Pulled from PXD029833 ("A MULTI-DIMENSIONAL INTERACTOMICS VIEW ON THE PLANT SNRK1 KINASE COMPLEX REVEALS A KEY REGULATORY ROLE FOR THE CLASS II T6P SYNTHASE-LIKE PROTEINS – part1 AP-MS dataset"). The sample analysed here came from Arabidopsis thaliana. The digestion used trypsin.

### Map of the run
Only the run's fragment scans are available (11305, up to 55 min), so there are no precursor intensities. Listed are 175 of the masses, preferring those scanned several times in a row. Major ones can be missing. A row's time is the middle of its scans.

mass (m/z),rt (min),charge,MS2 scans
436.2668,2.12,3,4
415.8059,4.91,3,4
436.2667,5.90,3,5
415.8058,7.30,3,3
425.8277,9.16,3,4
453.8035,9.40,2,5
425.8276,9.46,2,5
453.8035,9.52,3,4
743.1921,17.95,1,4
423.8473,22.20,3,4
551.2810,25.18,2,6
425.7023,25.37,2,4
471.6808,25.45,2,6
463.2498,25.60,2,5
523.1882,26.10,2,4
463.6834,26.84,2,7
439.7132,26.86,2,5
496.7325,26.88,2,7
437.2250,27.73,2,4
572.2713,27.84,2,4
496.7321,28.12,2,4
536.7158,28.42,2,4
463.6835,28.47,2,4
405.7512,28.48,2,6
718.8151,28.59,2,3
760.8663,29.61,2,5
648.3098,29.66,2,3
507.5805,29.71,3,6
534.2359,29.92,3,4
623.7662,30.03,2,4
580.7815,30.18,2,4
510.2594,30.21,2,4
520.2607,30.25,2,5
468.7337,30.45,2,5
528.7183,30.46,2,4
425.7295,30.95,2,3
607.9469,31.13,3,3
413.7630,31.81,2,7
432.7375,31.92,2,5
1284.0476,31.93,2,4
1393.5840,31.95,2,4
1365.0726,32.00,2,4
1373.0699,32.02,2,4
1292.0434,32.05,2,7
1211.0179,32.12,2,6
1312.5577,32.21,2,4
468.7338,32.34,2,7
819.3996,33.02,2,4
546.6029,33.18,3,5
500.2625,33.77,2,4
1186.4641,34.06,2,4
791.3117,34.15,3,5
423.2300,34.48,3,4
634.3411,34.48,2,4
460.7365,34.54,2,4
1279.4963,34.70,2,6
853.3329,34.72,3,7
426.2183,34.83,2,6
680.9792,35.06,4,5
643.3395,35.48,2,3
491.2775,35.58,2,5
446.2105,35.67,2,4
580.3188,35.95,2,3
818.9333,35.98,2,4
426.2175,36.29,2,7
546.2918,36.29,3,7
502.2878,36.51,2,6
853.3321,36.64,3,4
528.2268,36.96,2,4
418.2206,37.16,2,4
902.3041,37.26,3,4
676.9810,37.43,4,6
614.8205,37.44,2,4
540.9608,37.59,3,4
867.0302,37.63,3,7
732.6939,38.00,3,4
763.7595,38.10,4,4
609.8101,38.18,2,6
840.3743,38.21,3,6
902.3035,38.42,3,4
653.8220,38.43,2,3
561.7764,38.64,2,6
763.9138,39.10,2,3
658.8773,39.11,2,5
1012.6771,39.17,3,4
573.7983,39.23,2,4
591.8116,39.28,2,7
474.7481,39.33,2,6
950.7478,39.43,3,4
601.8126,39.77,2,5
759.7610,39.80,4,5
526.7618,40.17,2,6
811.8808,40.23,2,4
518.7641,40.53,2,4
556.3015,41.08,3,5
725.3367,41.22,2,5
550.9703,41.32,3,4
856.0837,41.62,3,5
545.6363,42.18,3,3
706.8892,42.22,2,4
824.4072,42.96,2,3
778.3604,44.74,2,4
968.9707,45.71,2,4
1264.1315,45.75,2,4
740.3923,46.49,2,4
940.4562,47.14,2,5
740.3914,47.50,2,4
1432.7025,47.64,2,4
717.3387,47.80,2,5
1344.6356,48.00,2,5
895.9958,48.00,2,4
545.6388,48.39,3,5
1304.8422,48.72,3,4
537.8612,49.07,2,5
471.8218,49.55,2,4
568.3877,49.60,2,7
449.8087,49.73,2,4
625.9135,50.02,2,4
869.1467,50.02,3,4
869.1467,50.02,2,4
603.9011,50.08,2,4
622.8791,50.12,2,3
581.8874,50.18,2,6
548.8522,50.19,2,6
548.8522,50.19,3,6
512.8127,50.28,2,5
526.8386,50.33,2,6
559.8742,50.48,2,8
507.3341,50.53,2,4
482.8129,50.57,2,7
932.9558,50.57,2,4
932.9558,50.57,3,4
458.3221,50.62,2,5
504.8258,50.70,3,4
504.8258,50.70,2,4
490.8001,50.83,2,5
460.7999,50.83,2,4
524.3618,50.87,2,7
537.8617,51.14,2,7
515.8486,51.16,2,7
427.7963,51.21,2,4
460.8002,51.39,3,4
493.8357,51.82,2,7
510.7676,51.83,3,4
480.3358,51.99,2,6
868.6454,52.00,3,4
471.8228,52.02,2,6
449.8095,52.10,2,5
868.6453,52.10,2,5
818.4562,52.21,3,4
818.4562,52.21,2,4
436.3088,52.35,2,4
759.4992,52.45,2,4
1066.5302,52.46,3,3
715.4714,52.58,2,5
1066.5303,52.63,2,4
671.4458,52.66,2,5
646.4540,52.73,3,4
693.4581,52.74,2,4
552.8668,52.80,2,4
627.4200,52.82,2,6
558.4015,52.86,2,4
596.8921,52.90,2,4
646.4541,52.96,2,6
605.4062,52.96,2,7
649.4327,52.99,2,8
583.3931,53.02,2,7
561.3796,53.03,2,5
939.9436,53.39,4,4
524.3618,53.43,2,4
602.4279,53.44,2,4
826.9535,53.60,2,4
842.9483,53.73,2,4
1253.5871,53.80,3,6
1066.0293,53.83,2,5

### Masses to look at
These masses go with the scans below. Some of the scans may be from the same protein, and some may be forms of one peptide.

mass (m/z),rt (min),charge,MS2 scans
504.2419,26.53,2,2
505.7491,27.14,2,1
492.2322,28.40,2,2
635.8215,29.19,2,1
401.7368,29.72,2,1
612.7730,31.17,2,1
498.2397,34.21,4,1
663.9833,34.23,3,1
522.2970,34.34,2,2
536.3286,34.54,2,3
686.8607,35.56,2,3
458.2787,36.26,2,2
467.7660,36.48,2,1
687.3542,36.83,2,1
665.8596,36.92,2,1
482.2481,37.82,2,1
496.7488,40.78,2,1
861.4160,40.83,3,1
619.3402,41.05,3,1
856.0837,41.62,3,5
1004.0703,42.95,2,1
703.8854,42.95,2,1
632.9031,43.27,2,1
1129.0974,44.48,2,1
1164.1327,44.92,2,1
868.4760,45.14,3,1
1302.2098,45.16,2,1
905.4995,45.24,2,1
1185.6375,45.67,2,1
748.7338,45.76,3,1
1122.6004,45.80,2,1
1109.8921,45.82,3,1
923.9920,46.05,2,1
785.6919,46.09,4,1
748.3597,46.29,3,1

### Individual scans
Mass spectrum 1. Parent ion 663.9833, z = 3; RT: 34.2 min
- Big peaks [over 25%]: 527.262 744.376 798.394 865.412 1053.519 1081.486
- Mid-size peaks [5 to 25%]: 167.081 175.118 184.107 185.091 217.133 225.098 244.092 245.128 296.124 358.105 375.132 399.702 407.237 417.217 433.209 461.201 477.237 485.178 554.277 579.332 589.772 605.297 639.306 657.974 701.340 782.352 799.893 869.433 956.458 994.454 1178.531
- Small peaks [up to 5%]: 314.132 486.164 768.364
Assigned peaks:
175.118	y1 +R
417.217	y4 +GNA
554.277	y5 +H
701.340	y6 +F
798.394	y7 +P
399.702	y7^2
869.433	y8 +A
956.458	y9 +S
1053.519	y10 +P
527.262	y10^2
639.306	y12^2 +SH
744.376	y14^2 +PL
375.132	b3 +QMD
799.893	y15-NH3^2
358.105	b3-NH3
485.178	b4-H2O
486.164	b4-NH3
782.352	b7-H2O
657.974	p-H2O^3
167.081	int. PS-H2O
185.091	int. PS
225.098	int. SH
244.092	int. DQ
Leading candidate: QMDQPLSHPSAPFHGNAR (confidence 99%)
Source protein: Transcription or splicing factor-like protein (Q9LHC3)
Probably mixed in: FPSEPYQSQSR (2+), giving b2 245.128, b4 461.201, y4 477.237, y5 605.297, y6 768.364, y7 865.412, y8 994.454, y9 1081.486, y10 1178.531

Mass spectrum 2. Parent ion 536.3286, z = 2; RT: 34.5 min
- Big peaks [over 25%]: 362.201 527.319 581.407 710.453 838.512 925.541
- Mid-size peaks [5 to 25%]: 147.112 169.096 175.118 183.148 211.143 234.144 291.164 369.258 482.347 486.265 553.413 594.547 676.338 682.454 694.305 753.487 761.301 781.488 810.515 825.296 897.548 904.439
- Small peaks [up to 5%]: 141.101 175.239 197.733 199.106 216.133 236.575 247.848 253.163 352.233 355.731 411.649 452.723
Assigned peaks:
147.112	y1 +K
234.144	y2 +S
291.164	y3 +G
362.201	y4 +A
369.258	b3 +RLV
482.347	b4 +I
581.407	b5 +V
710.453	b6 +E
355.731	b6^2
781.488	b7 +A
838.512	b8 +G
925.541	b9 +S
216.133	y2-H2O
253.163	b2-NH3
352.233	b3-NH3
553.413	a5
682.454	a6
810.515	a8
897.548	a9
527.319	p-H2O^2
Leading candidate: RLVIVEAGSK (confidence 99%)
Source protein: Sucrose nonfermenting 4-like protein (SNF4, Q944A6)

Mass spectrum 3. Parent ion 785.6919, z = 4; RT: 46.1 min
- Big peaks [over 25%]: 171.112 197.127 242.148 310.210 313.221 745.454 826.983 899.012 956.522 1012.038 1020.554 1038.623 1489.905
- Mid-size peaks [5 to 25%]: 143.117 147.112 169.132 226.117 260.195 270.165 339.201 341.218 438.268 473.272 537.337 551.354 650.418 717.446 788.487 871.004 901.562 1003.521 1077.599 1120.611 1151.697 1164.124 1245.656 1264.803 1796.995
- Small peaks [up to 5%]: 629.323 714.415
Assigned peaks:
147.112	y1 +K
260.195	y2 +L
717.446	y7
788.487	y8 +A
901.562	y9 +L
1038.623	y10 +H
1151.697	y11 +L
1264.803	y12 +L
1489.905	y14 +PQ
745.454	y14^2
826.983	y15^2 +Y
899.012	y17^2 +GS
956.522	y18^2 +D
1020.554	y19^2 +Q
1120.611	y21^2 +SL
1164.124	y22^2 +S
1245.656	y23^2 +Y
171.112	b2 +VA
242.148	b3 +A
341.218	b4 +V
438.268	b5 +P
537.337	b6 +V
650.418	b7 +I
1012.038	y19-NH3^2
143.117	a2
313.221	a4
169.132	int. VP-CO
197.127	int. VP
226.117	int. PQ
310.210	int. PVI
339.201	int. PQL
473.272	int. PVIY
Leading candidate: VAAVPVIYSSLQDGSYPQLLHLASLSGILK (confidence 99%)
Source protein: Sucrose nonfermenting 4-like protein (SNF4, Q944A6)

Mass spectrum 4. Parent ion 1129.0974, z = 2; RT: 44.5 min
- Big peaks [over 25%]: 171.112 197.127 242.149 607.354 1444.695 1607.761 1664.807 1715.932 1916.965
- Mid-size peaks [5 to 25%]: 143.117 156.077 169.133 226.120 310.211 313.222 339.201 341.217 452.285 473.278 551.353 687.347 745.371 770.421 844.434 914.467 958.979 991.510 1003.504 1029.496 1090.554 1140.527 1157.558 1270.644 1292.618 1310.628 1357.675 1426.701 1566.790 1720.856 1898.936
Compared with scan 3, this peptide measures about 882.56 Da lighter. Recurring here: scan 3's b2, b3 and b4. Shifted by that mass: that scan's y14 to 607.354 (y5 here).
Assigned peaks:
156.077	y1 +H
607.354	y5
770.421	y6 +Y
914.467	y8 +GS
1029.496	y9 +D
1157.558	y10 +Q
1270.644	y11 +L
1357.675	y12 +S
1444.695	y13 +S
1607.761	y14 +Y
1720.856	y15 +I
1916.965	y17 +PV
958.979	y17^2
171.112	b2 +VA
242.149	b3 +A
341.217	b4 +V
1140.527	y10-NH3
1426.701	y13-H2O
1898.936	y17-H2O
143.117	a2
313.222	a4
169.133	int. VP-CO
197.127	int. VP
310.211	int. PVI
339.201	int. PQL
452.285	int. PQLL
Leading candidate: VAAVPVIYSSLQDGSYPQLLH (confidence 99%)
Source protein: Sucrose nonfermenting 4-like protein (SNF4, Q944A6)

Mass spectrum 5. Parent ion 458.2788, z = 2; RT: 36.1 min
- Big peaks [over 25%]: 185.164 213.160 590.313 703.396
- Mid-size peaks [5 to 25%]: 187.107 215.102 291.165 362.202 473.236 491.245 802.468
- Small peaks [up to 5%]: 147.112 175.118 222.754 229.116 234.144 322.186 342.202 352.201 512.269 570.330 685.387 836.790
Against scan 2, this peptide measures about 156.10 Da lighter. Recurring here: that scan's y1, y2, y3 and y4. Moved by the same mass: scan 2's b3 to 213.160 (b2 here).
Assigned peaks:
147.112	y1 +K
234.144	y2 +S
291.165	y3 +G
362.202	y4 +A
491.245	y5 +E
590.313	y6 +V
703.396	y7 +I
352.201	y7^2
802.468	y8 +V
213.160	b2 +LV
473.236	y5-H2O
685.387	y7-H2O
185.164	a2
229.116	int. VE
342.202	int. IVE
Leading candidate: LVIVEAGSK (confidence 99%)
Source protein: Sucrose nonfermenting 4-like protein (SNF4, Q944A6)

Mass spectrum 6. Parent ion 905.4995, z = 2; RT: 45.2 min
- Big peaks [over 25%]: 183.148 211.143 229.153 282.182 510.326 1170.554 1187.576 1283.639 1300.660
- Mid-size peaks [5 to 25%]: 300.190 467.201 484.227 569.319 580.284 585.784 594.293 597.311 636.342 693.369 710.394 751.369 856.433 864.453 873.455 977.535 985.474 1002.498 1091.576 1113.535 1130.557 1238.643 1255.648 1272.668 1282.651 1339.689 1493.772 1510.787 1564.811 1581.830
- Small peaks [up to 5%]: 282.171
Assigned peaks:
229.153	y2 +PL
300.190	y3 +A
510.326	y5 +PL
484.227	b4
597.311	b5 +I
710.394	b6 +L
873.455	b7 +Y
1002.498	b8 +E
1130.557	b9 +Q
1187.576	b10 +G
594.293	b10^2
1300.660	b11 +I
1510.787	b13 +PL
1581.830	b14 +A
211.143	y2-H2O
282.182	y3-H2O
467.201	b4-NH3
580.284	b5-NH3
693.369	b6-NH3
856.433	b7-NH3
985.474	b8-NH3
1113.535	b9-NH3
1170.554	b10-NH3
585.784	b10-NH3^2
1282.651	b11-H2O
1283.639	b11-NH3
1493.772	b13-NH3
1564.811	b14-NH3
569.319	a5
1272.668	a11
Leading candidate: QAFHILYEQGIPLAPL (confidence 99%)
Source protein: Sucrose nonfermenting 4-like protein (SNF4, Q944A6)

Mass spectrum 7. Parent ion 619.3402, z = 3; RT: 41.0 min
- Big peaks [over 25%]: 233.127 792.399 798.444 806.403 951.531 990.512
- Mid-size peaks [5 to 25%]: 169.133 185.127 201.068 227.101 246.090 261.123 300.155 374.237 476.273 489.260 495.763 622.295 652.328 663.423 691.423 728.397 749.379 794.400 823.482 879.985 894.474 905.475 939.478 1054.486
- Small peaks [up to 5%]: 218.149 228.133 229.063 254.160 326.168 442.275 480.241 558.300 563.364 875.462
Assigned peaks:
374.237	y3 +NLK
489.260	y4 +D
652.328	y5 +Y
749.379	y6 +P
806.403	y7 +G
905.475	y8 +V
798.444	y14^2
879.985	y15^2 +Y
261.123	b2 +PY
823.482	b7
951.531	b8 +Q
476.273	b8^2
233.127	a2
228.133	int. VQ
254.160	int. PR
563.364	int. PRPLV
691.423	int. PRPLVQ
Leading candidate: PYPRPLVQVGPYDNLK (confidence 99%)
Source protein: Sucrose nonfermenting 4-like protein (SNF4, Q944A6)

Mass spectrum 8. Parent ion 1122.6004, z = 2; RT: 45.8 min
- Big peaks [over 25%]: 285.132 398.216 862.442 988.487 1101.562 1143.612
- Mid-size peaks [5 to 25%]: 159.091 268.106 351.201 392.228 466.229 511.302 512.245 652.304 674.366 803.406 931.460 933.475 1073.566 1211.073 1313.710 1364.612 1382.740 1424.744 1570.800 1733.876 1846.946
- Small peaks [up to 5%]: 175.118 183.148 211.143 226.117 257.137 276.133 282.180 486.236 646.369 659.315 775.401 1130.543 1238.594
Assigned peaks:
351.201	y3 +FGK
466.229	y4 +D
652.304	y5 +W
862.442	y7 +PL
933.475	y8 +A
1143.612	y10 +PL
1313.710	y12 +GI
1570.800	y14 +EQ
1733.876	y15 +Y
1846.946	y16 +L
285.132	b2 +FH
398.216	b3 +I
511.302	b4 +L
674.366	b5 +Y
803.406	b6 +E
931.460	b7 +Q
988.487	b8 +G
1101.562	b9 +I
1382.740	b12 +PLA
1424.744	y13-NH3
257.137	a2
646.369	a5
1073.566	a9
183.148	int. IP-CO
211.143	int. IP
282.180	int. PLA
512.245	int. PLWD
659.315	int. PLWDF
159.091	imm(W)
Leading candidate: FHILYEQGIPLAPLWDFGK (confidence 99%)
Source protein: Sucrose nonfermenting 4-like protein (SNF4, Q944A6)

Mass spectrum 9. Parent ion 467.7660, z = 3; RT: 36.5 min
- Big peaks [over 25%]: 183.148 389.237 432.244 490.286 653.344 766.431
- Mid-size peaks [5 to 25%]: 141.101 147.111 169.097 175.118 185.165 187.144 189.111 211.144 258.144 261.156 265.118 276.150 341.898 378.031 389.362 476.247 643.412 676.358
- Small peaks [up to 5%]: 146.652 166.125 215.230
Assigned peaks: no ion series assigned
Leading candidate: unknown

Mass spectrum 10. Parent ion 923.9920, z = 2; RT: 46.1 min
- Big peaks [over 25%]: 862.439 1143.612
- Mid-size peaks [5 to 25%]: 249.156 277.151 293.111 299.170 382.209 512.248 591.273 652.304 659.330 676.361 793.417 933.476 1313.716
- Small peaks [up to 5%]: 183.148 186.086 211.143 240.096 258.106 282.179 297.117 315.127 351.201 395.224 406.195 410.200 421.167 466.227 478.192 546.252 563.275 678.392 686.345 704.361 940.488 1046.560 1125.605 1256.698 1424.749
Relative to scan 8, the neutral mass is about 397.22 Da lighter. Recurring here: that scan's y3, y4, y5, y7, y8, y10 and y12. Shifted by that mass: scan 8's b5 to 277.151 (b2 here), b6 to 406.195 (b3 here), b8 to 591.273 (b5 here), b9 to 704.361 (b6 here).
Assigned peaks:
351.201	y3 +FGK
466.227	y4 +D
652.304	y5 +W
862.439	y7 +PL
933.476	y8 +A
1046.560	y9 +L
1143.612	y10 +P
1256.698	y11 +I
1313.716	y12 +G
277.151	b2 +LY
406.195	b3 +E
591.273	b5 +QG
704.361	b6 +I
1125.605	y10-H2O
1424.749	y13-NH3
686.345	b6-H2O
249.156	a2
563.275	a5
676.361	a6
183.148	int. IP-CO
186.086	int. QG
211.143	int. IP
240.096	int. EQ-H2O
258.106	int. EQ
282.179	int. PLA
293.111	int. YE
297.117	int. EQG-H2O
299.170	int. QGI
315.127	int. EQG
421.167	int. YEQ
478.192	int. YEQG
512.248	int. PLWD
678.392	int. PLAPLW
Leading candidate: LYEQGIPLAPLWDFGK (confidence 99%)
Source protein: Sucrose nonfermenting 4-like protein (SNF4, Q944A6)

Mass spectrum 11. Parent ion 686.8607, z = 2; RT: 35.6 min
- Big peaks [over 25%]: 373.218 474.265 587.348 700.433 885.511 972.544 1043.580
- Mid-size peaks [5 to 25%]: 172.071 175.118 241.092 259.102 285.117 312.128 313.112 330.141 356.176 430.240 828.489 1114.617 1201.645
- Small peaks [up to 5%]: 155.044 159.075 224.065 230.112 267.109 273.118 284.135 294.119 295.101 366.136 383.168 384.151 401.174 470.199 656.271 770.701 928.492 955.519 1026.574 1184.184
Assigned peaks:
175.118	y1 +R
373.218	y3 +PT
474.265	y4 +T
587.348	y5 +L
700.433	y6 +L
828.489	y7 +Q
885.511	y8 +G
972.544	y9 +S
1043.580	y10 +A
1114.617	y11 +A
1201.645	y12 +S
172.071	b2 +GN
259.102	b3 +S
330.141	b4 +A
401.174	b5 +A
955.519	y9-NH3
155.044	b2-NH3
241.092	b3-H2O
312.128	b4-H2O
313.112	b4-NH3
383.168	b5-H2O
384.151	b5-NH3
470.199	b6-H2O
159.075	int. SA
230.112	int. SAA
273.118	int. NSA
Leading candidate: GNSAASGQLLTPTR (confidence 99%)
Source protein: Sucrose nonfermenting 4-like protein (SNF4, Q944A6)

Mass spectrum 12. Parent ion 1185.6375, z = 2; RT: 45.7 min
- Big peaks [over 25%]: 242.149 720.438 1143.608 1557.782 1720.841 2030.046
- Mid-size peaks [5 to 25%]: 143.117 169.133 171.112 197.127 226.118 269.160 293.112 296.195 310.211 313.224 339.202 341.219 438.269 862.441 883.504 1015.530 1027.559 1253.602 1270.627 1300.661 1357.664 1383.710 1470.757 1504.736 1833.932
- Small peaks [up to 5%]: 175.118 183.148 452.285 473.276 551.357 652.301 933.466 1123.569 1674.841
Relative to scan 4, this peptide measures about 113.08 Da heavier. Shared peaks include that scan's b2, b3 and b4. Moved by the same mass: that scan's y1 to 269.160 (y2 here), y5 to 720.438 (y6 here), y6 to 883.504 (y7 here), y8 to 1027.559 (y9 here), y10 to 1270.627 (y11 here).
Assigned peaks:
269.160	y2 +HL
720.438	y6
883.504	y7 +Y
1027.559	y9 +GS
1270.627	y11 +QD
1383.710	y12 +L
1470.757	y13 +S
1557.782	y14 +S
1720.841	y15 +Y
1833.932	y16 +I
2030.046	y18 +PV
1015.530	y18^2
171.112	b2 +VA
242.149	b3 +A
341.219	b4 +V
438.269	b5 +P
1253.602	y11-NH3
143.117	a2
313.224	a4
169.133	int. VP-CO
197.127	int. VP
226.118	int. PQ
296.195	int. VPV
310.211	int. PVI
339.202	int. PQL
452.285	int. PQLL
473.276	int. PVIY
Leading candidate: VAAVPVIYSSLQDGSYPQLLHL (confidence 99%)
Source protein: Sucrose nonfermenting 4-like protein (SNF4, Q944A6)

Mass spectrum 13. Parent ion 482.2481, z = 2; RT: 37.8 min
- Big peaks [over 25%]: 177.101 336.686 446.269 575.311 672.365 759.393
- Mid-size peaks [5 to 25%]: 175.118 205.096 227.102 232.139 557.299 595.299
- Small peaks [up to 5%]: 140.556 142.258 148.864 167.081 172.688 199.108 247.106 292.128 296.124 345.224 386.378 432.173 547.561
Assigned peaks:
175.118	y1 +R
232.139	y2 +G
345.224	y3 +L
446.269	y4 +T
575.311	y5 +E
672.365	y6 +P
336.686	y6^2
759.393	y7 +S
205.096	b2 +GF
292.128	b3 +S
557.299	y5-H2O
177.101	a2
199.108	int. PE-CO
227.102	int. PE
Leading candidate: GFSPETLGR (confidence 99%)
Source protein: Sucrose nonfermenting 4-like protein (SNF4, Q944A6)

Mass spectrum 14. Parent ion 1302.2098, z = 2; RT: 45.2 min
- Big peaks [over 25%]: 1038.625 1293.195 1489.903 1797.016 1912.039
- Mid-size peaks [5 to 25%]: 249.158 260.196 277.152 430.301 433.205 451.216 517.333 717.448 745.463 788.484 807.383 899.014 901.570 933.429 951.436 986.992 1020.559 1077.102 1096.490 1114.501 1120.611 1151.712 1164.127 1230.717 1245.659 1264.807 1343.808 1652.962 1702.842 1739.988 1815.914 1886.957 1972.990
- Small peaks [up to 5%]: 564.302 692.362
Against scan 3, this peptide measures about 536.33 Da lighter. Shared peaks include scan 3's y12, y14, y14^2, y17^2, y19^2, y21^2, y22^2 and y23^2.
Assigned peaks:
260.196	y2 +LK
430.301	y4 +GI
517.333	y5 +S
717.448	y7 +SL
788.484	y8 +A
901.570	y9 +L
1038.625	y10 +H
1151.712	y11 +L
1264.807	y12 +L
1489.903	y14 +PQ
745.463	y14^2
1652.962	y15 +Y
1739.988	y16 +S
1797.016	y17 +G
899.014	y17^2
1912.039	y18 +D
1020.559	y19^2 +Q
1077.102	y20^2 +L
1120.611	y21^2 +S
1164.127	y22^2 +S
1245.659	y23^2 +Y
277.152	b2 +IY
451.216	b4 +SS
564.302	b5 +L
692.362	b6 +Q
807.383	b7 +D
951.436	b9 +GS
1114.501	b10 +Y
1702.842	b15
1815.914	b16 +L
1886.957	b17 +A
433.205	b4-H2O
933.429	b9-H2O
1096.490	b10-H2O
249.158	a2
1293.195	p-H2O^2
Leading candidate: IYSSLQDGSYPQLLHLASLSGILK (confidence 99%)
Source protein: Sucrose nonfermenting 4-like protein (SNF4, Q944A6)

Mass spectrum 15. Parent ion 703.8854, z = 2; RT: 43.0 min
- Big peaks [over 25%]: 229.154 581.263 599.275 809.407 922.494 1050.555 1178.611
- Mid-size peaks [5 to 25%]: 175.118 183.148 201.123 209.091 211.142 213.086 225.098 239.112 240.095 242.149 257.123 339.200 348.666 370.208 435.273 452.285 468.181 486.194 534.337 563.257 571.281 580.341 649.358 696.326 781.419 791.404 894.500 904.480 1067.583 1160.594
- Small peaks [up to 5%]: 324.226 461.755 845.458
Assigned peaks:
229.154	y2 +PI
225.098	b2 +HS
486.194	b5 +SSS
599.275	b6 +L
696.326	b7 +P
348.666	b7^2
809.407	b8 +I
922.494	b9 +L
461.755	b9^2
1050.555	b10 +Q
1178.611	b11 +Q
211.142	y2-H2O
339.200	y3-H2O
468.181	b5-H2O
581.263	b6-H2O
791.404	b8-H2O
904.480	b9-H2O
1160.594	b11-H2O
571.281	a6
781.419	a8
894.500	a9
201.123	int. SL
242.149	int. LQ
257.123	int. QQ
324.226	int. LPI
370.208	int. LQQ
452.285	int. PILQ
580.341	int. PILQQ
Leading candidate: HSSSSLPILQQPI (confidence 99%)
Source protein: Sucrose nonfermenting 4-like protein (SNF4, Q944A6)

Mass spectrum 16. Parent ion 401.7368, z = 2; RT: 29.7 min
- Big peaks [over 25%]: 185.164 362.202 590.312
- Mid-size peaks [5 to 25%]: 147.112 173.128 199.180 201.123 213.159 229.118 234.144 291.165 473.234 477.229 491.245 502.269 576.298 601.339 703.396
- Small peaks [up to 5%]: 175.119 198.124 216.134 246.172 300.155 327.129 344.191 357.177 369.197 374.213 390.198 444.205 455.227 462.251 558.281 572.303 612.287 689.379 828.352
Compared with scan 5, this peptide measures about 113.08 Da lighter. The peaks in common include scan 5's y1, y2, y3, y4, y5, y6 and y7.
Assigned peaks:
147.112	y1 +K
234.144	y2 +S
291.165	y3 +G
362.202	y4 +A
491.245	y5 +E
590.312	y6 +V
703.396	y7 +I
213.159	b2 +VI
216.134	y2-H2O
344.191	y4-H2O
473.234	y5-H2O
572.303	y6-H2O
185.164	a2
201.123	int. VE-CO
229.118	int. VE
300.155	int. VEA
357.177	int. VEAG
Leading candidate: VIVEAGSK (confidence 99%)
Source protein: Sucrose nonfermenting 4-like protein (SNF4, Q944A6)

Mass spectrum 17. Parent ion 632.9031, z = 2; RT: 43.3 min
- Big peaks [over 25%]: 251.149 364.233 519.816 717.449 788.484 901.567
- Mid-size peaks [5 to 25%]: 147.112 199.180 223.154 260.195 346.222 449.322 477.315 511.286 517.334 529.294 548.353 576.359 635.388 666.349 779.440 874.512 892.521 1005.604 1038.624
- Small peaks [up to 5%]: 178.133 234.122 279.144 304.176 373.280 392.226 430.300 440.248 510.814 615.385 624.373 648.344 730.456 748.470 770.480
Against scan 14, the neutral mass is about 1338.61 Da lighter. The peaks in common include that scan's y2, y4, y5, y7, y8, y9 and y10. Moved by the same mass, divided by the ion's charge: scan 14's b15 to 364.233 (b3 here), b17 to 548.353 (b5 here), y23^2 to 576.359 (y11^2 here).
Assigned peaks:
147.112	y1 +K
260.195	y2 +L
373.280	y3 +I
430.300	y4 +G
517.334	y5 +S
717.449	y7 +SL
788.484	y8 +A
901.567	y9 +L
1038.624	y10 +H
519.816	y10^2
576.359	y11^2 +L
364.233	b3 +LLH
477.315	b4 +L
548.353	b5 +A
635.388	b6 +S
748.470	b7 +L
892.521	b9 +SG
1005.604	b10 +I
770.480	y8-H2O
510.814	y10-H2O^2
346.222	b3-H2O
730.456	b7-H2O
874.512	b9-H2O
199.180	a2
449.322	a4
223.154	int. LH-CO
251.149	int. LH
Leading candidate: LLHLASLSGILK (confidence 99%)
Source protein: Sucrose nonfermenting 4-like protein (SNF4, Q944A6)

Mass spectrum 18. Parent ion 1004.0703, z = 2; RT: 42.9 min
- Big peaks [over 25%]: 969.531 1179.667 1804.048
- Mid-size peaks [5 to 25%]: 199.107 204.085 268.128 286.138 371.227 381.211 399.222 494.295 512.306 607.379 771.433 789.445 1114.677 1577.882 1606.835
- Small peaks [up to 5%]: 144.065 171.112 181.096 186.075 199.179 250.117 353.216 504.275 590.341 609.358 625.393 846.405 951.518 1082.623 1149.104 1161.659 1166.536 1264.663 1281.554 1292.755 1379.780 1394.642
Assigned peaks: no ion series assigned
Leading candidate: unassigned

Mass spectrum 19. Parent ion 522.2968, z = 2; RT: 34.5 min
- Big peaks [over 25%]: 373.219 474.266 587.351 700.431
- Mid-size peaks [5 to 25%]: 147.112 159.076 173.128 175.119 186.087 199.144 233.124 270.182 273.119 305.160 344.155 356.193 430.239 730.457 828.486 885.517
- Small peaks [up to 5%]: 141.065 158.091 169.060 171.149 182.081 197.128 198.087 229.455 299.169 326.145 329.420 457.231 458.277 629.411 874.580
Against scan 11, this peptide measures about 329.13 Da lighter. Recurring here: scan 11's y1, y3, y4, y5, y6, y7 and y8.
Assigned peaks:
175.119	y1 +R
373.219	y3 +PT
474.266	y4 +T
587.351	y5 +L
700.431	y6 +L
828.486	y7 +Q
885.517	y8 +G
159.076	b2 +AS
344.155	b4 +GQ
158.091	y1-NH3
356.193	y3-NH3
141.065	b2-H2O
198.087	b3-H2O
326.145	b4-H2O
186.087	int. GQ
273.119	int. SGQ
299.169	int. GQL
Leading candidate: ASGQLLTPTR (confidence 99%)
Source protein: Sucrose nonfermenting 4-like protein (SNF4, Q944A6)

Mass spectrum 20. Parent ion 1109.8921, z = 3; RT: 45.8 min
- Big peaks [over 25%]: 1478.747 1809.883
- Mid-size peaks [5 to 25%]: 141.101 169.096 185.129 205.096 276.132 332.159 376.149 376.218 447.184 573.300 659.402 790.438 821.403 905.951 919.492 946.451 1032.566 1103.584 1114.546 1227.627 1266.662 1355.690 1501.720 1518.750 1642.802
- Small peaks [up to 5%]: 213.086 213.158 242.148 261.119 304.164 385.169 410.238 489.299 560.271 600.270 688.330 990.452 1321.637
Assigned peaks:
376.218	y3 +TQK
489.299	y4 +I
659.402	y6 +GL
790.438	y7 +M
919.492	y8 +E
1032.566	y9 +L
1266.662	y11 +YA
1478.747	y13 +PD
821.403	y14^2 +Y
1809.883	y16 +PA
205.096	b2 +GF
276.132	b3 +A
560.271	b6 +IGN
946.451	b10
1114.546	b12 +PA
1227.627	b13 +L
1355.690	b14 +Q
1518.750	b15 +Y
600.270	b7-NH3
1501.720	b15-NH3
141.101	int. PA-CO
169.096	int. PA
185.129	int. AI
213.086	int. DP
242.148	int. LQ
261.119	int. YP
332.159	int. YPA
376.149	int. YPD
385.169	int. TDPA
410.238	int. PALQ
447.184	int. AYPD
573.300	int. PALQY
Leading candidate: GFAIGNGLTDPALQYPAYPDYALEMGLITQK (confidence 99%)
Source protein: Serine carboxypeptidase-like 49 (SCPL49, P32826)

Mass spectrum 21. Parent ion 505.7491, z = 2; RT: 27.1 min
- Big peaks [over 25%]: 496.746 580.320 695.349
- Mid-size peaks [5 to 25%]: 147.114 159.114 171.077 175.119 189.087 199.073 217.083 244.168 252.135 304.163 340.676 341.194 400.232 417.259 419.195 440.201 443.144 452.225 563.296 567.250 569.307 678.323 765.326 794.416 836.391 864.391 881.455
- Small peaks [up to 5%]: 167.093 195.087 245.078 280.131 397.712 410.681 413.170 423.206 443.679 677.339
Assigned peaks:
147.114	y1 +K
417.259	y3 +NR
580.320	y4 +Y
695.349	y5 +D
794.416	y6 +V
397.712	y6^2
881.455	y7 +S
217.083	b2 +ES
864.391	b7
400.232	y3-NH3
563.296	y4-NH3
677.339	y5-H2O
678.323	y5-NH3
199.073	b2-H2O
413.170	b4-H2O
189.087	a2
836.391	a7
496.746	p-H2O^2
Leading candidate: ESVDYNRK (confidence 99%)
Source protein: Mutator-like transposase (A0MEZ6)

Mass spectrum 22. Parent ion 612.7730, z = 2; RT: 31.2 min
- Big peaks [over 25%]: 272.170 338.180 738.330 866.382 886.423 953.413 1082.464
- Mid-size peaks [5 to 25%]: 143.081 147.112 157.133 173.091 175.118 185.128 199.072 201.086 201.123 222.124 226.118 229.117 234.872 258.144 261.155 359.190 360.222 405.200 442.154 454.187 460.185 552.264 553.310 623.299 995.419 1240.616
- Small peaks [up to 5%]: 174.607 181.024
Assigned peaks:
147.112	y1 +K
405.200	y3 +EE
552.264	y4 +F
623.299	y5 +A
738.330	y6 +D
866.382	y7 +Q
953.413	y8 +S
1082.464	y9 +E
143.081	b2 +AA
258.144	y2-H2O
Leading candidate: AAESQDAFEEK (confidence 99%)
Source protein: Nuclear/nucleolar GTPase 2 (NUG2, Q9C923)

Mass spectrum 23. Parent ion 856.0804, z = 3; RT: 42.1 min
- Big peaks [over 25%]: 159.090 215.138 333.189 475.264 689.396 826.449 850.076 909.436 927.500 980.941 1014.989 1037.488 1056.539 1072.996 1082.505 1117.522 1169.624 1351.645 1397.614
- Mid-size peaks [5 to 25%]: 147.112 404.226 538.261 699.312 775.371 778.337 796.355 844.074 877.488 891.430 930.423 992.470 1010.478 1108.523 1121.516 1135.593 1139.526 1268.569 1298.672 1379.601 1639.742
Assigned peaks:
147.112	y1 +K
333.189	y2 +W
404.226	y3 +A
475.264	y4 +A
689.396	y6 +TI
826.449	y7 +H
927.500	y8 +T
1056.539	y9 +E
1169.624	y10 +L
1298.672	y11 +E
1014.989	y18^2
775.371	y21^3 +GTH
538.261	b5
796.355	b8 +GSN
909.436	b9 +L
1010.478	b10 +T
1139.526	b11 +E
1268.569	b12 +E
1397.614	b13 +E
699.312	b13^2
1639.742	b15 +LE
1117.522	b21^2
778.337	b8-H2O
891.430	b9-H2O
992.470	b10-H2O
1121.516	b11-H2O
1379.601	b13-H2O
930.423	b17-H2O^2
980.941	b18-H2O^2
1037.488	b19-H2O^2
1072.996	b20-H2O^2
1108.523	b21-H2O^2
215.138	a2
850.076	p-H2O^3
159.090	imm(W)
Leading candidate: ELGTHGSNLTEEELETHTIAAWK (confidence 90%)
Source protein: Sucrose nonfermenting 4-like protein (SNF4, Q944A6)

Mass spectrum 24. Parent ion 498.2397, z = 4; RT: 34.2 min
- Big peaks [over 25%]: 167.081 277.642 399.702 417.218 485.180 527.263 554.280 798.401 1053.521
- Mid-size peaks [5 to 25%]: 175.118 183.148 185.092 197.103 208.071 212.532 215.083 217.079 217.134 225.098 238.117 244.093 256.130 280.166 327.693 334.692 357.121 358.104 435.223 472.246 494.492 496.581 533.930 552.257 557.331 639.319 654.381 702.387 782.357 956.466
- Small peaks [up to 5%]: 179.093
Same neutral mass as scan 1, in a different charge state and at about the same time. Recurring here: scan 1's y1, y4, y5, y7, y7^2, y9, y10 and y10^2.
Assigned peaks:
175.118	y1 +R
417.218	y4 +GNA
554.280	y5 +H
277.642	y5^2
798.401	y7 +PF
399.702	y7^2
435.223	y8^2 +A
956.466	y9 +S
1053.521	y10 +P
527.263	y10^2
496.581	y14^3
357.121	b3-H2O
358.104	b3-NH3
485.180	b4-H2O
782.357	b7-H2O
167.081	int. PS-H2O
185.092	int. PS
197.103	int. SH-CO
225.098	int. SH
238.117	int. PSA-H2O
244.093	int. DQ
256.130	int. PSA
Leading candidate: QMDQPLSHPSAPFHGNAR (confidence 99%)
Source protein: Transcription or splicing factor-like protein (Q9LHC3)

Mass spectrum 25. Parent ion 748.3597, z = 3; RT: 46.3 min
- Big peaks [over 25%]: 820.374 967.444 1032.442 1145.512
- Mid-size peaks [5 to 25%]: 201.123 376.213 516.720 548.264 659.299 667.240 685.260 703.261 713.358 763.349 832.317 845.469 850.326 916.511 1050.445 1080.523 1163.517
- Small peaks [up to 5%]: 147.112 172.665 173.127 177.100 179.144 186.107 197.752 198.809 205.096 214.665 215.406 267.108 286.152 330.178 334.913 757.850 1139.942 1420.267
Assigned peaks:
147.112	y1 +K
376.213	y3 +TQ
548.264	y5 +GD
763.349	y7 +SQ
820.374	y8 +G
967.444	y9 +F
1080.523	y10 +I
267.108	b2 +EH
703.261	b6
850.326	b7 +F
1050.445	b9 +LS
1163.517	b10 +L
659.299	y6-NH3
685.260	b6-H2O
832.317	b7-H2O
1032.442	b9-H2O
516.720	b9-H2O^2
1145.512	b10-H2O
173.127	int. LS-CO
177.100	int. FG-CO
201.123	int. LS
205.096	int. FG
Leading candidate: EHSDFSFLSLIFGSQGDTQK (confidence 99%)
Source protein: Transcription or splicing factor-like protein (Q9LHC3)

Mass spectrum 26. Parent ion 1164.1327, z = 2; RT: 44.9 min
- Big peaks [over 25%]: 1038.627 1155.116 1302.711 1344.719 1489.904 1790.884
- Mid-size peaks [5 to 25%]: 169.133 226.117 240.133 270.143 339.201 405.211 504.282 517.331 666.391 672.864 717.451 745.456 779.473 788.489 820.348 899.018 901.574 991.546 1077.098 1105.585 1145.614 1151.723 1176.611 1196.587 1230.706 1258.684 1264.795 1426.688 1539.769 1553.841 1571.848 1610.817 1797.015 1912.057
Compared with scan 14, this peptide measures about 276.15 Da lighter. The peaks in common include that scan's y11, y12, y14, y14^2, y17, y17^2, y18 and y20^2. Moved by the same mass: that scan's b15 to 1426.688 (b13 here), b16 to 1539.769 (b14 here), b17 to 1610.817 (b15 here).
Assigned peaks:
517.331	y5
717.451	y7 +SL
788.489	y8 +A
901.574	y9 +L
1038.627	y10 +H
1151.723	y11 +L
1264.795	y12 +L
1489.904	y14 +PQ
745.456	y14^2
1797.015	y17 +GSY
899.018	y17^2
1912.057	y18 +D
1077.098	y20^2 +LQ
1426.688	b13
1539.769	b14 +L
1610.817	b15 +A
270.143	b3-H2O
820.348	b8-H2O
1155.116	p-H2O^2
226.117	int. PQ
339.201	int. PQL
Leading candidate: SSLQDGSYPQLLHLASLSGILK (confidence 99%)
Source protein: Sucrose nonfermenting 4-like protein (SNF4, Q944A6)

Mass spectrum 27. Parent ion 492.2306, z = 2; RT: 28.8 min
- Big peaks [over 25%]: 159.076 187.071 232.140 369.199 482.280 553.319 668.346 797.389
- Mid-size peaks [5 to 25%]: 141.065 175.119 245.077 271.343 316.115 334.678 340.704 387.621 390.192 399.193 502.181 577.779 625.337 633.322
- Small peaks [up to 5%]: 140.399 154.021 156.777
Assigned peaks:
175.119	y1 +R
232.140	y2 +G
369.199	y3 +H
482.280	y4 +I
553.319	y5 +A
668.346	y6 +D
334.678	y6^2
797.389	y7 +E
399.193	y7^2
187.071	b2 +DA
316.115	b3 +E
502.181	b5 +DA
390.192	y7-H2O^2
159.076	a2
245.077	int. ED
Leading candidate: DAEDAIHGR (confidence 99%)
Source protein: Serine/arginine-rich-splicing factor SR34 (SR34, O22315)

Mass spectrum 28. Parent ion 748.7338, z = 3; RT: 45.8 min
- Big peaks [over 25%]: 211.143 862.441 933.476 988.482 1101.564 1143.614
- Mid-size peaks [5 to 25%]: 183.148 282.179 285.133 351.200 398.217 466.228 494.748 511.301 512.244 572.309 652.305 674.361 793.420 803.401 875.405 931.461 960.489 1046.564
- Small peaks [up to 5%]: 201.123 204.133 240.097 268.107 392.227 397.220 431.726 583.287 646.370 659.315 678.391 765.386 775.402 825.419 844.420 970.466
Same neutral mass as scan 8, in a different charge state and at about the same time. Shared peaks include scan 8's b8, b9, y3, y4, y5, y7, y8 and y10.
Assigned peaks:
204.133	y2 +GK
351.200	y3 +F
466.228	y4 +D
652.305	y5 +W
765.386	y6 +L
862.441	y7 +P
431.726	y7^2
933.476	y8 +A
1046.564	y9 +L
1143.614	y10 +P
572.309	y10^2
285.133	b2 +FH
398.217	b3 +I
511.301	b4 +L
674.361	b5 +Y
803.401	b6 +E
931.461	b7 +Q
988.482	b8 +G
494.748	b8^2
1101.564	b9 +I
970.466	b8-H2O
646.370	a5
960.489	a8
183.148	int. IP-CO
211.143	int. IP
282.179	int. PLA
397.220	int. PLW
512.244	int. PLWD
659.315	int. PLWDF
678.391	int. PLAPLW
Leading candidate: FHILYEQGIPLAPLWDFGK (confidence 99%)
Source protein: Sucrose nonfermenting 4-like protein (SNF4, Q944A6)

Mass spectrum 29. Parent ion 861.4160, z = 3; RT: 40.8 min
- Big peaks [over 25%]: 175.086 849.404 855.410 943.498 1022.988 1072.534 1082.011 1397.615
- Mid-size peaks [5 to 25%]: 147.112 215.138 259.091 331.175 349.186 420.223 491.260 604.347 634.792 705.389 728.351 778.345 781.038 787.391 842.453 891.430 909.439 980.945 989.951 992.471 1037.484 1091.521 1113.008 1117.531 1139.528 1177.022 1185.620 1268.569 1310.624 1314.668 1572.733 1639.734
Against scan 23, this peptide measures about 16.01 Da heavier. Recurring here: scan 23's b9, b11, b12, b13, b15, b21^2 and y1. Moved by the same mass: scan 23's y3 to 420.223, y4 to 491.260, y6 to 705.389, y7 to 842.453, y8 to 943.498.
Assigned peaks:
147.112	y1 +K
349.186	y2 +W(ox)
420.223	y3 +A
491.260	y4 +A
604.347	y5 +I
705.389	y6 +T
842.453	y7 +H
943.498	y8 +T
1072.534	y9 +E
1185.620	y10 +L
1314.668	y11 +E
1022.988	y18^2
1091.521	y19^2 +H
909.439	b9
1139.528	b11 +TE
1268.569	b12 +E
634.792	b12^2
1397.615	b13 +E
1639.734	b15 +LE
989.951	b18^2 +THT
1082.011	b20^2 +IA
1117.531	b21^2 +A
331.175	y2-H2O
778.345	b8-H2O
891.430	b9-H2O
992.471	b10-H2O
980.945	b18-H2O^2
1037.484	b19-H2O^2
215.138	a2
855.410	p-H2O^3
259.091	int. EE
Leading candidate: ELGTHGSNLTEEELETHTIAAW(ox)K (confidence 90%)
Source protein: Sucrose nonfermenting 4-like protein (SNF4, Q944A6)

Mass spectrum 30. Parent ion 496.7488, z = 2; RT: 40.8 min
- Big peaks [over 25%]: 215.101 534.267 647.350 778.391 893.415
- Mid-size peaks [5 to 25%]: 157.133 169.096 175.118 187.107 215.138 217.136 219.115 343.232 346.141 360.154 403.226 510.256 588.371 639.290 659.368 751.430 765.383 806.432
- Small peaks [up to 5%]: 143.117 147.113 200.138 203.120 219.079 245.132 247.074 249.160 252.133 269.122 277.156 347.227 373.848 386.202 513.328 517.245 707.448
Assigned peaks:
175.118	y1 +R
403.226	y3 +VE
534.267	y4 +M
647.350	y5 +L
778.391	y6 +M
893.415	y7 +D
215.101	b2 +VD
346.141	b3 +M
386.202	y3-NH3
517.245	y4-NH3
187.107	a2
217.136	int. ML-CO
219.079	int. DM-CO
245.132	int. ML
247.074	int. DM
360.154	int. DML
Leading candidate: VDMLMVER (confidence 99%)
Source protein: Stearoyl-[acyl-carrier-protein] 9-desaturase 6, chloroplastic (S-ACP-DES6, Q84VY3)

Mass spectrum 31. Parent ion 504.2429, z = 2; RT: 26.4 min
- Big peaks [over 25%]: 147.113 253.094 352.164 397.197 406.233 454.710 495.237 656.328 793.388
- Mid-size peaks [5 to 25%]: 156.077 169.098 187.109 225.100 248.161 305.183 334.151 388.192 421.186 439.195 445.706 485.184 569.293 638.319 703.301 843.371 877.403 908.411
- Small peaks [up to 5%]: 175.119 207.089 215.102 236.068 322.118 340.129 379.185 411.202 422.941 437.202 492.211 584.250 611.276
Assigned peaks:
147.113	y1 +K
248.161	y2 +T
305.183	y3 +G
406.233	y4 +T
569.293	y5 +Y
656.328	y6 +S
793.388	y7 +H
397.197	y7^2
908.411	y8 +D
454.710	y8^2
215.102	b2 +VD
352.164	b3 +H
439.195	b4 +S
703.301	b6 +YT
638.319	y6-H2O
388.192	y7-H2O^2
445.706	y8-H2O^2
334.151	b3-H2O
421.186	b4-H2O
584.250	b5-H2O
843.371	b8-H2O
187.109	a2
411.202	a4
495.237	p-H2O^2
207.089	int. HS-H2O
225.100	int. HS
253.094	int. DH
322.118	int. DHS-H2O
340.129	int. DHS
Leading candidate: VDHSYTGTK (confidence 99%)
Source protein: 110 kDa U5 small nuclear ribonucleoprotein component CLO (CLO, Q9LNC5) (or a close relative)

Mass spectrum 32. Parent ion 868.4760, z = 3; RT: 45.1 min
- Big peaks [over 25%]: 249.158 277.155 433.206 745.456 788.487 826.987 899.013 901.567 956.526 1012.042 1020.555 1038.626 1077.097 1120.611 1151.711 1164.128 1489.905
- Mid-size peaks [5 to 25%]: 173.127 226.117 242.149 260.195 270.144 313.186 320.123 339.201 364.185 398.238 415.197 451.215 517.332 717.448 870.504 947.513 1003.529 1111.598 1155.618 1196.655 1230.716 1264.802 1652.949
Same neutral mass as scan 14, at another charge and at about the same time. Shared peaks include scan 14's y12, y14, y14^2, y17^2, y19^2, y20^2, y21^2 and y22^2.
Assigned peaks:
260.195	y2 +LK
517.332	y5 +SGI
717.448	y7 +SL
788.487	y8 +A
901.567	y9 +L
1038.626	y10 +H
1151.711	y11 +L
1264.802	y12 +L
1489.905	y14 +PQ
745.456	y14^2
826.987	y15^2 +Y
870.504	y16^2 +S
899.013	y17^2 +G
956.526	y18^2 +D
1020.555	y19^2 +Q
1077.097	y20^2 +L
1120.611	y21^2 +S
1164.128	y22^2 +S
277.155	b2 +IY
364.185	b3 +S
451.215	b4 +S
947.513	y18-H2O^2
1012.042	y19-NH3^2
1111.598	y21-H2O^2
1155.618	y22-NH3^2
433.206	b4-H2O
249.158	a2
226.117	int. PQ
242.149	int. LQ
339.201	int. PQL
Leading candidate: IYSSLQDGSYPQLLHLASLSGILK (confidence 99%)
Source protein: Sucrose nonfermenting 4-like protein (SNF4, Q944A6)

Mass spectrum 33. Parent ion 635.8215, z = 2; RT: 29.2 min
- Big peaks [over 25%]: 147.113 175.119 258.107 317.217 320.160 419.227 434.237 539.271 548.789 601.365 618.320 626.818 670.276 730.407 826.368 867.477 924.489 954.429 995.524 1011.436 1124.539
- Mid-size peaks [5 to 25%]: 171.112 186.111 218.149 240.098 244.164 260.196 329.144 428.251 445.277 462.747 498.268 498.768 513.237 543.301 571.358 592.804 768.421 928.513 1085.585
Assigned peaks:
147.113	y1 +K
260.196	y2 +L
317.217	y3 +G
445.277	y4 +Q
601.365	y6 +GV
730.407	y7 +E
867.477	y8 +H
434.237	y8^2
924.489	y9 +G
462.747	y9^2
995.524	y10 +A
498.268	y10^2
548.789	y11^2 +T
670.276	b7
826.368	b9 +GV
954.429	b10 +Q
1011.436	b11 +G
1124.539	b12 +L
428.251	y4-NH3
258.107	b3-H2O
329.144	b4-H2O
626.818	p-H2O^2
171.112	int. GL
Leading candidate: SSTAGHEGVQGLK (confidence 99%)
Source protein: DNA replication licensing factor MCM6 (MCM6, F4KAB8)

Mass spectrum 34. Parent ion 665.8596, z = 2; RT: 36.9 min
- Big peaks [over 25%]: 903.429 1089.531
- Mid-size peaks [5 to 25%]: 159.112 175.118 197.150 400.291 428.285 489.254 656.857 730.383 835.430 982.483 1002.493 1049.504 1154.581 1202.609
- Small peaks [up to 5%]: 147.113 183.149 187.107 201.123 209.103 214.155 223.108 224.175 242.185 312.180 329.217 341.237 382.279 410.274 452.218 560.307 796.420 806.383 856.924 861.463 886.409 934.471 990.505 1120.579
Assigned peaks:
175.118	y1 +R
489.254	y3 +WQ
806.383	y6 +TSE
903.429	y7 +P
452.218	y7^2
1002.493	y8 +V
1089.531	y9 +S
1202.609	y10 +L
242.185	b2 +KL
329.217	b3 +S
428.285	b4 +V
886.409	y7-NH3
224.175	b2-H2O
410.274	b4-H2O
400.291	a4
656.857	p-H2O^2
159.112	int. SV-CO
187.107	int. SV
201.123	int. LS
Leading candidate: KLSVPTSEWQR (confidence 99%)

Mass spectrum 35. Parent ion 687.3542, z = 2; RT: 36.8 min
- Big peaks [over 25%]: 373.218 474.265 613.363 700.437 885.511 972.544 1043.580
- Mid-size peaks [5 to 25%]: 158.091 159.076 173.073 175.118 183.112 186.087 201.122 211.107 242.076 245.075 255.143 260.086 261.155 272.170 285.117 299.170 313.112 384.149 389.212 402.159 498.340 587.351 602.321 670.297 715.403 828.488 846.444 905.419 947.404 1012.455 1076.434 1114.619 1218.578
Compared with scan 11, this peptide measures about 0.99 Da heavier. Shared peaks include scan 11's y4, y5, y6, y7, y8, y9, y10 and y11. Shifted by that mass: scan 11's b3 to 260.086, b5 to 402.159.
Assigned peaks:
175.118	y1 +R
373.218	y3 +PT
474.265	y4 +T
587.351	y5 +L
700.437	y6 +L
828.488	y7 +Q
885.511	y8 +G
972.544	y9 +S
1043.580	y10 +A
1114.619	y11 +A
260.086	b3 +GN(deam)S
402.159	b5 +AA
158.091	y1-NH3
242.076	b3-H2O
313.112	b4-H2O
384.149	b5-H2O
159.076	int. SA
186.087	int. GQ
299.170	int. GQL
Leading candidate: GN(deam)SAASGQLLTPTR (confidence 98%)
Source protein: Sucrose nonfermenting 4-like protein (SNF4, Q944A6)

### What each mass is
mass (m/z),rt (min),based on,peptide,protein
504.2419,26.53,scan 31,VDHSYTGTK,CLO (or a close relative)
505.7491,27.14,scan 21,ESVDYNRK,Mutator-like transposase (A0MEZ6)
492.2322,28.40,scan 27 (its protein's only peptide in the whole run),DAEDAIHGR,SR34 (rests on one peptide)
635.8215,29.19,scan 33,SSTAGHEGVQGLK,MCM6
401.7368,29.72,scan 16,VIVEAGSK,SNF4
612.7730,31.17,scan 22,AAESQDAFEEK,NUG2
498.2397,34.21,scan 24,QMDQPLSHPSAPFHGNAR,Transcription or splicing factor-like protein (Q9LHC3)
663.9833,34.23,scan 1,QMDQPLSHPSAPFHGNAR,Transcription or splicing factor-like protein (Q9LHC3)
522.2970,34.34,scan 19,ASGQLLTPTR,SNF4
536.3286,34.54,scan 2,RLVIVEAGSK,SNF4
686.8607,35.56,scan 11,GNSAASGQLLTPTR,SNF4
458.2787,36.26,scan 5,LVIVEAGSK,SNF4
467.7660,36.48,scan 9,not assigned,-
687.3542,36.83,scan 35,GN(deam)SAASGQLLTPTR,SNF4
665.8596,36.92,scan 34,KLSVPTSEWQR,-
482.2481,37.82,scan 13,GFSPETLGR,SNF4
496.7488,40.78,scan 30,VDMLMVER,S-ACP-DES6
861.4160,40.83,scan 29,ELGTHGSNLTEEELETHTIAAW(ox)K,SNF4
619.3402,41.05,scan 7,PYPRPLVQVGPYDNLK,SNF4
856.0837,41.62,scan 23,ELGTHGSNLTEEELETHTIAAWK,SNF4
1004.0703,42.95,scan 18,not assigned,-
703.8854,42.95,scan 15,HSSSSLPILQQPI,SNF4
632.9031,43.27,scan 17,LLHLASLSGILK,SNF4
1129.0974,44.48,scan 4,VAAVPVIYSSLQDGSYPQLLH,SNF4
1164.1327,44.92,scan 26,SSLQDGSYPQLLHLASLSGILK,SNF4
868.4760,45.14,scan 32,IYSSLQDGSYPQLLHLASLSGILK,SNF4
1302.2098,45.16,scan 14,IYSSLQDGSYPQLLHLASLSGILK,SNF4
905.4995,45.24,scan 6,QAFHILYEQGIPLAPL,SNF4
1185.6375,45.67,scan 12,VAAVPVIYSSLQDGSYPQLLHL,SNF4
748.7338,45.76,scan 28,FHILYEQGIPLAPLWDFGK,SNF4
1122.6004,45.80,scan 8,FHILYEQGIPLAPLWDFGK,SNF4
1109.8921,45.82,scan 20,GFAIGNGLTDPALQYPAYPDYALEMGLITQK,SCPL49
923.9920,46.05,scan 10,LYEQGIPLAPLWDFGK,SNF4
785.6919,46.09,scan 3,VAAVPVIYSSLQDGSYPQLLHLASLSGILK,SNF4
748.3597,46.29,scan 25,EHSDFSFLSLIFGSQGDTQK,Transcription or splicing factor-like protein (Q9LHC3)

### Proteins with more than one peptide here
- Scans 1, 24 and 25: 2 peptides of Transcription or splicing factor-like protein (Q9LHC3). These scans cover residues 153-172 and 534-551 of its 617 residues.
- Scans 2, 3, 4, 5, 6, 7, 8, 10, 11, 12, 13, 14, 15, 16, 17, 19, 23, 26, 28, 29, 32 and 35: 18 peptides of Sucrose nonfermenting 4-like protein (SNF4, Q944A6). These scans cover residues 11-24, 110-118, 183-203, 221-243, 259-274, 285-314, 322-334 and 460-469 of its 487 residues.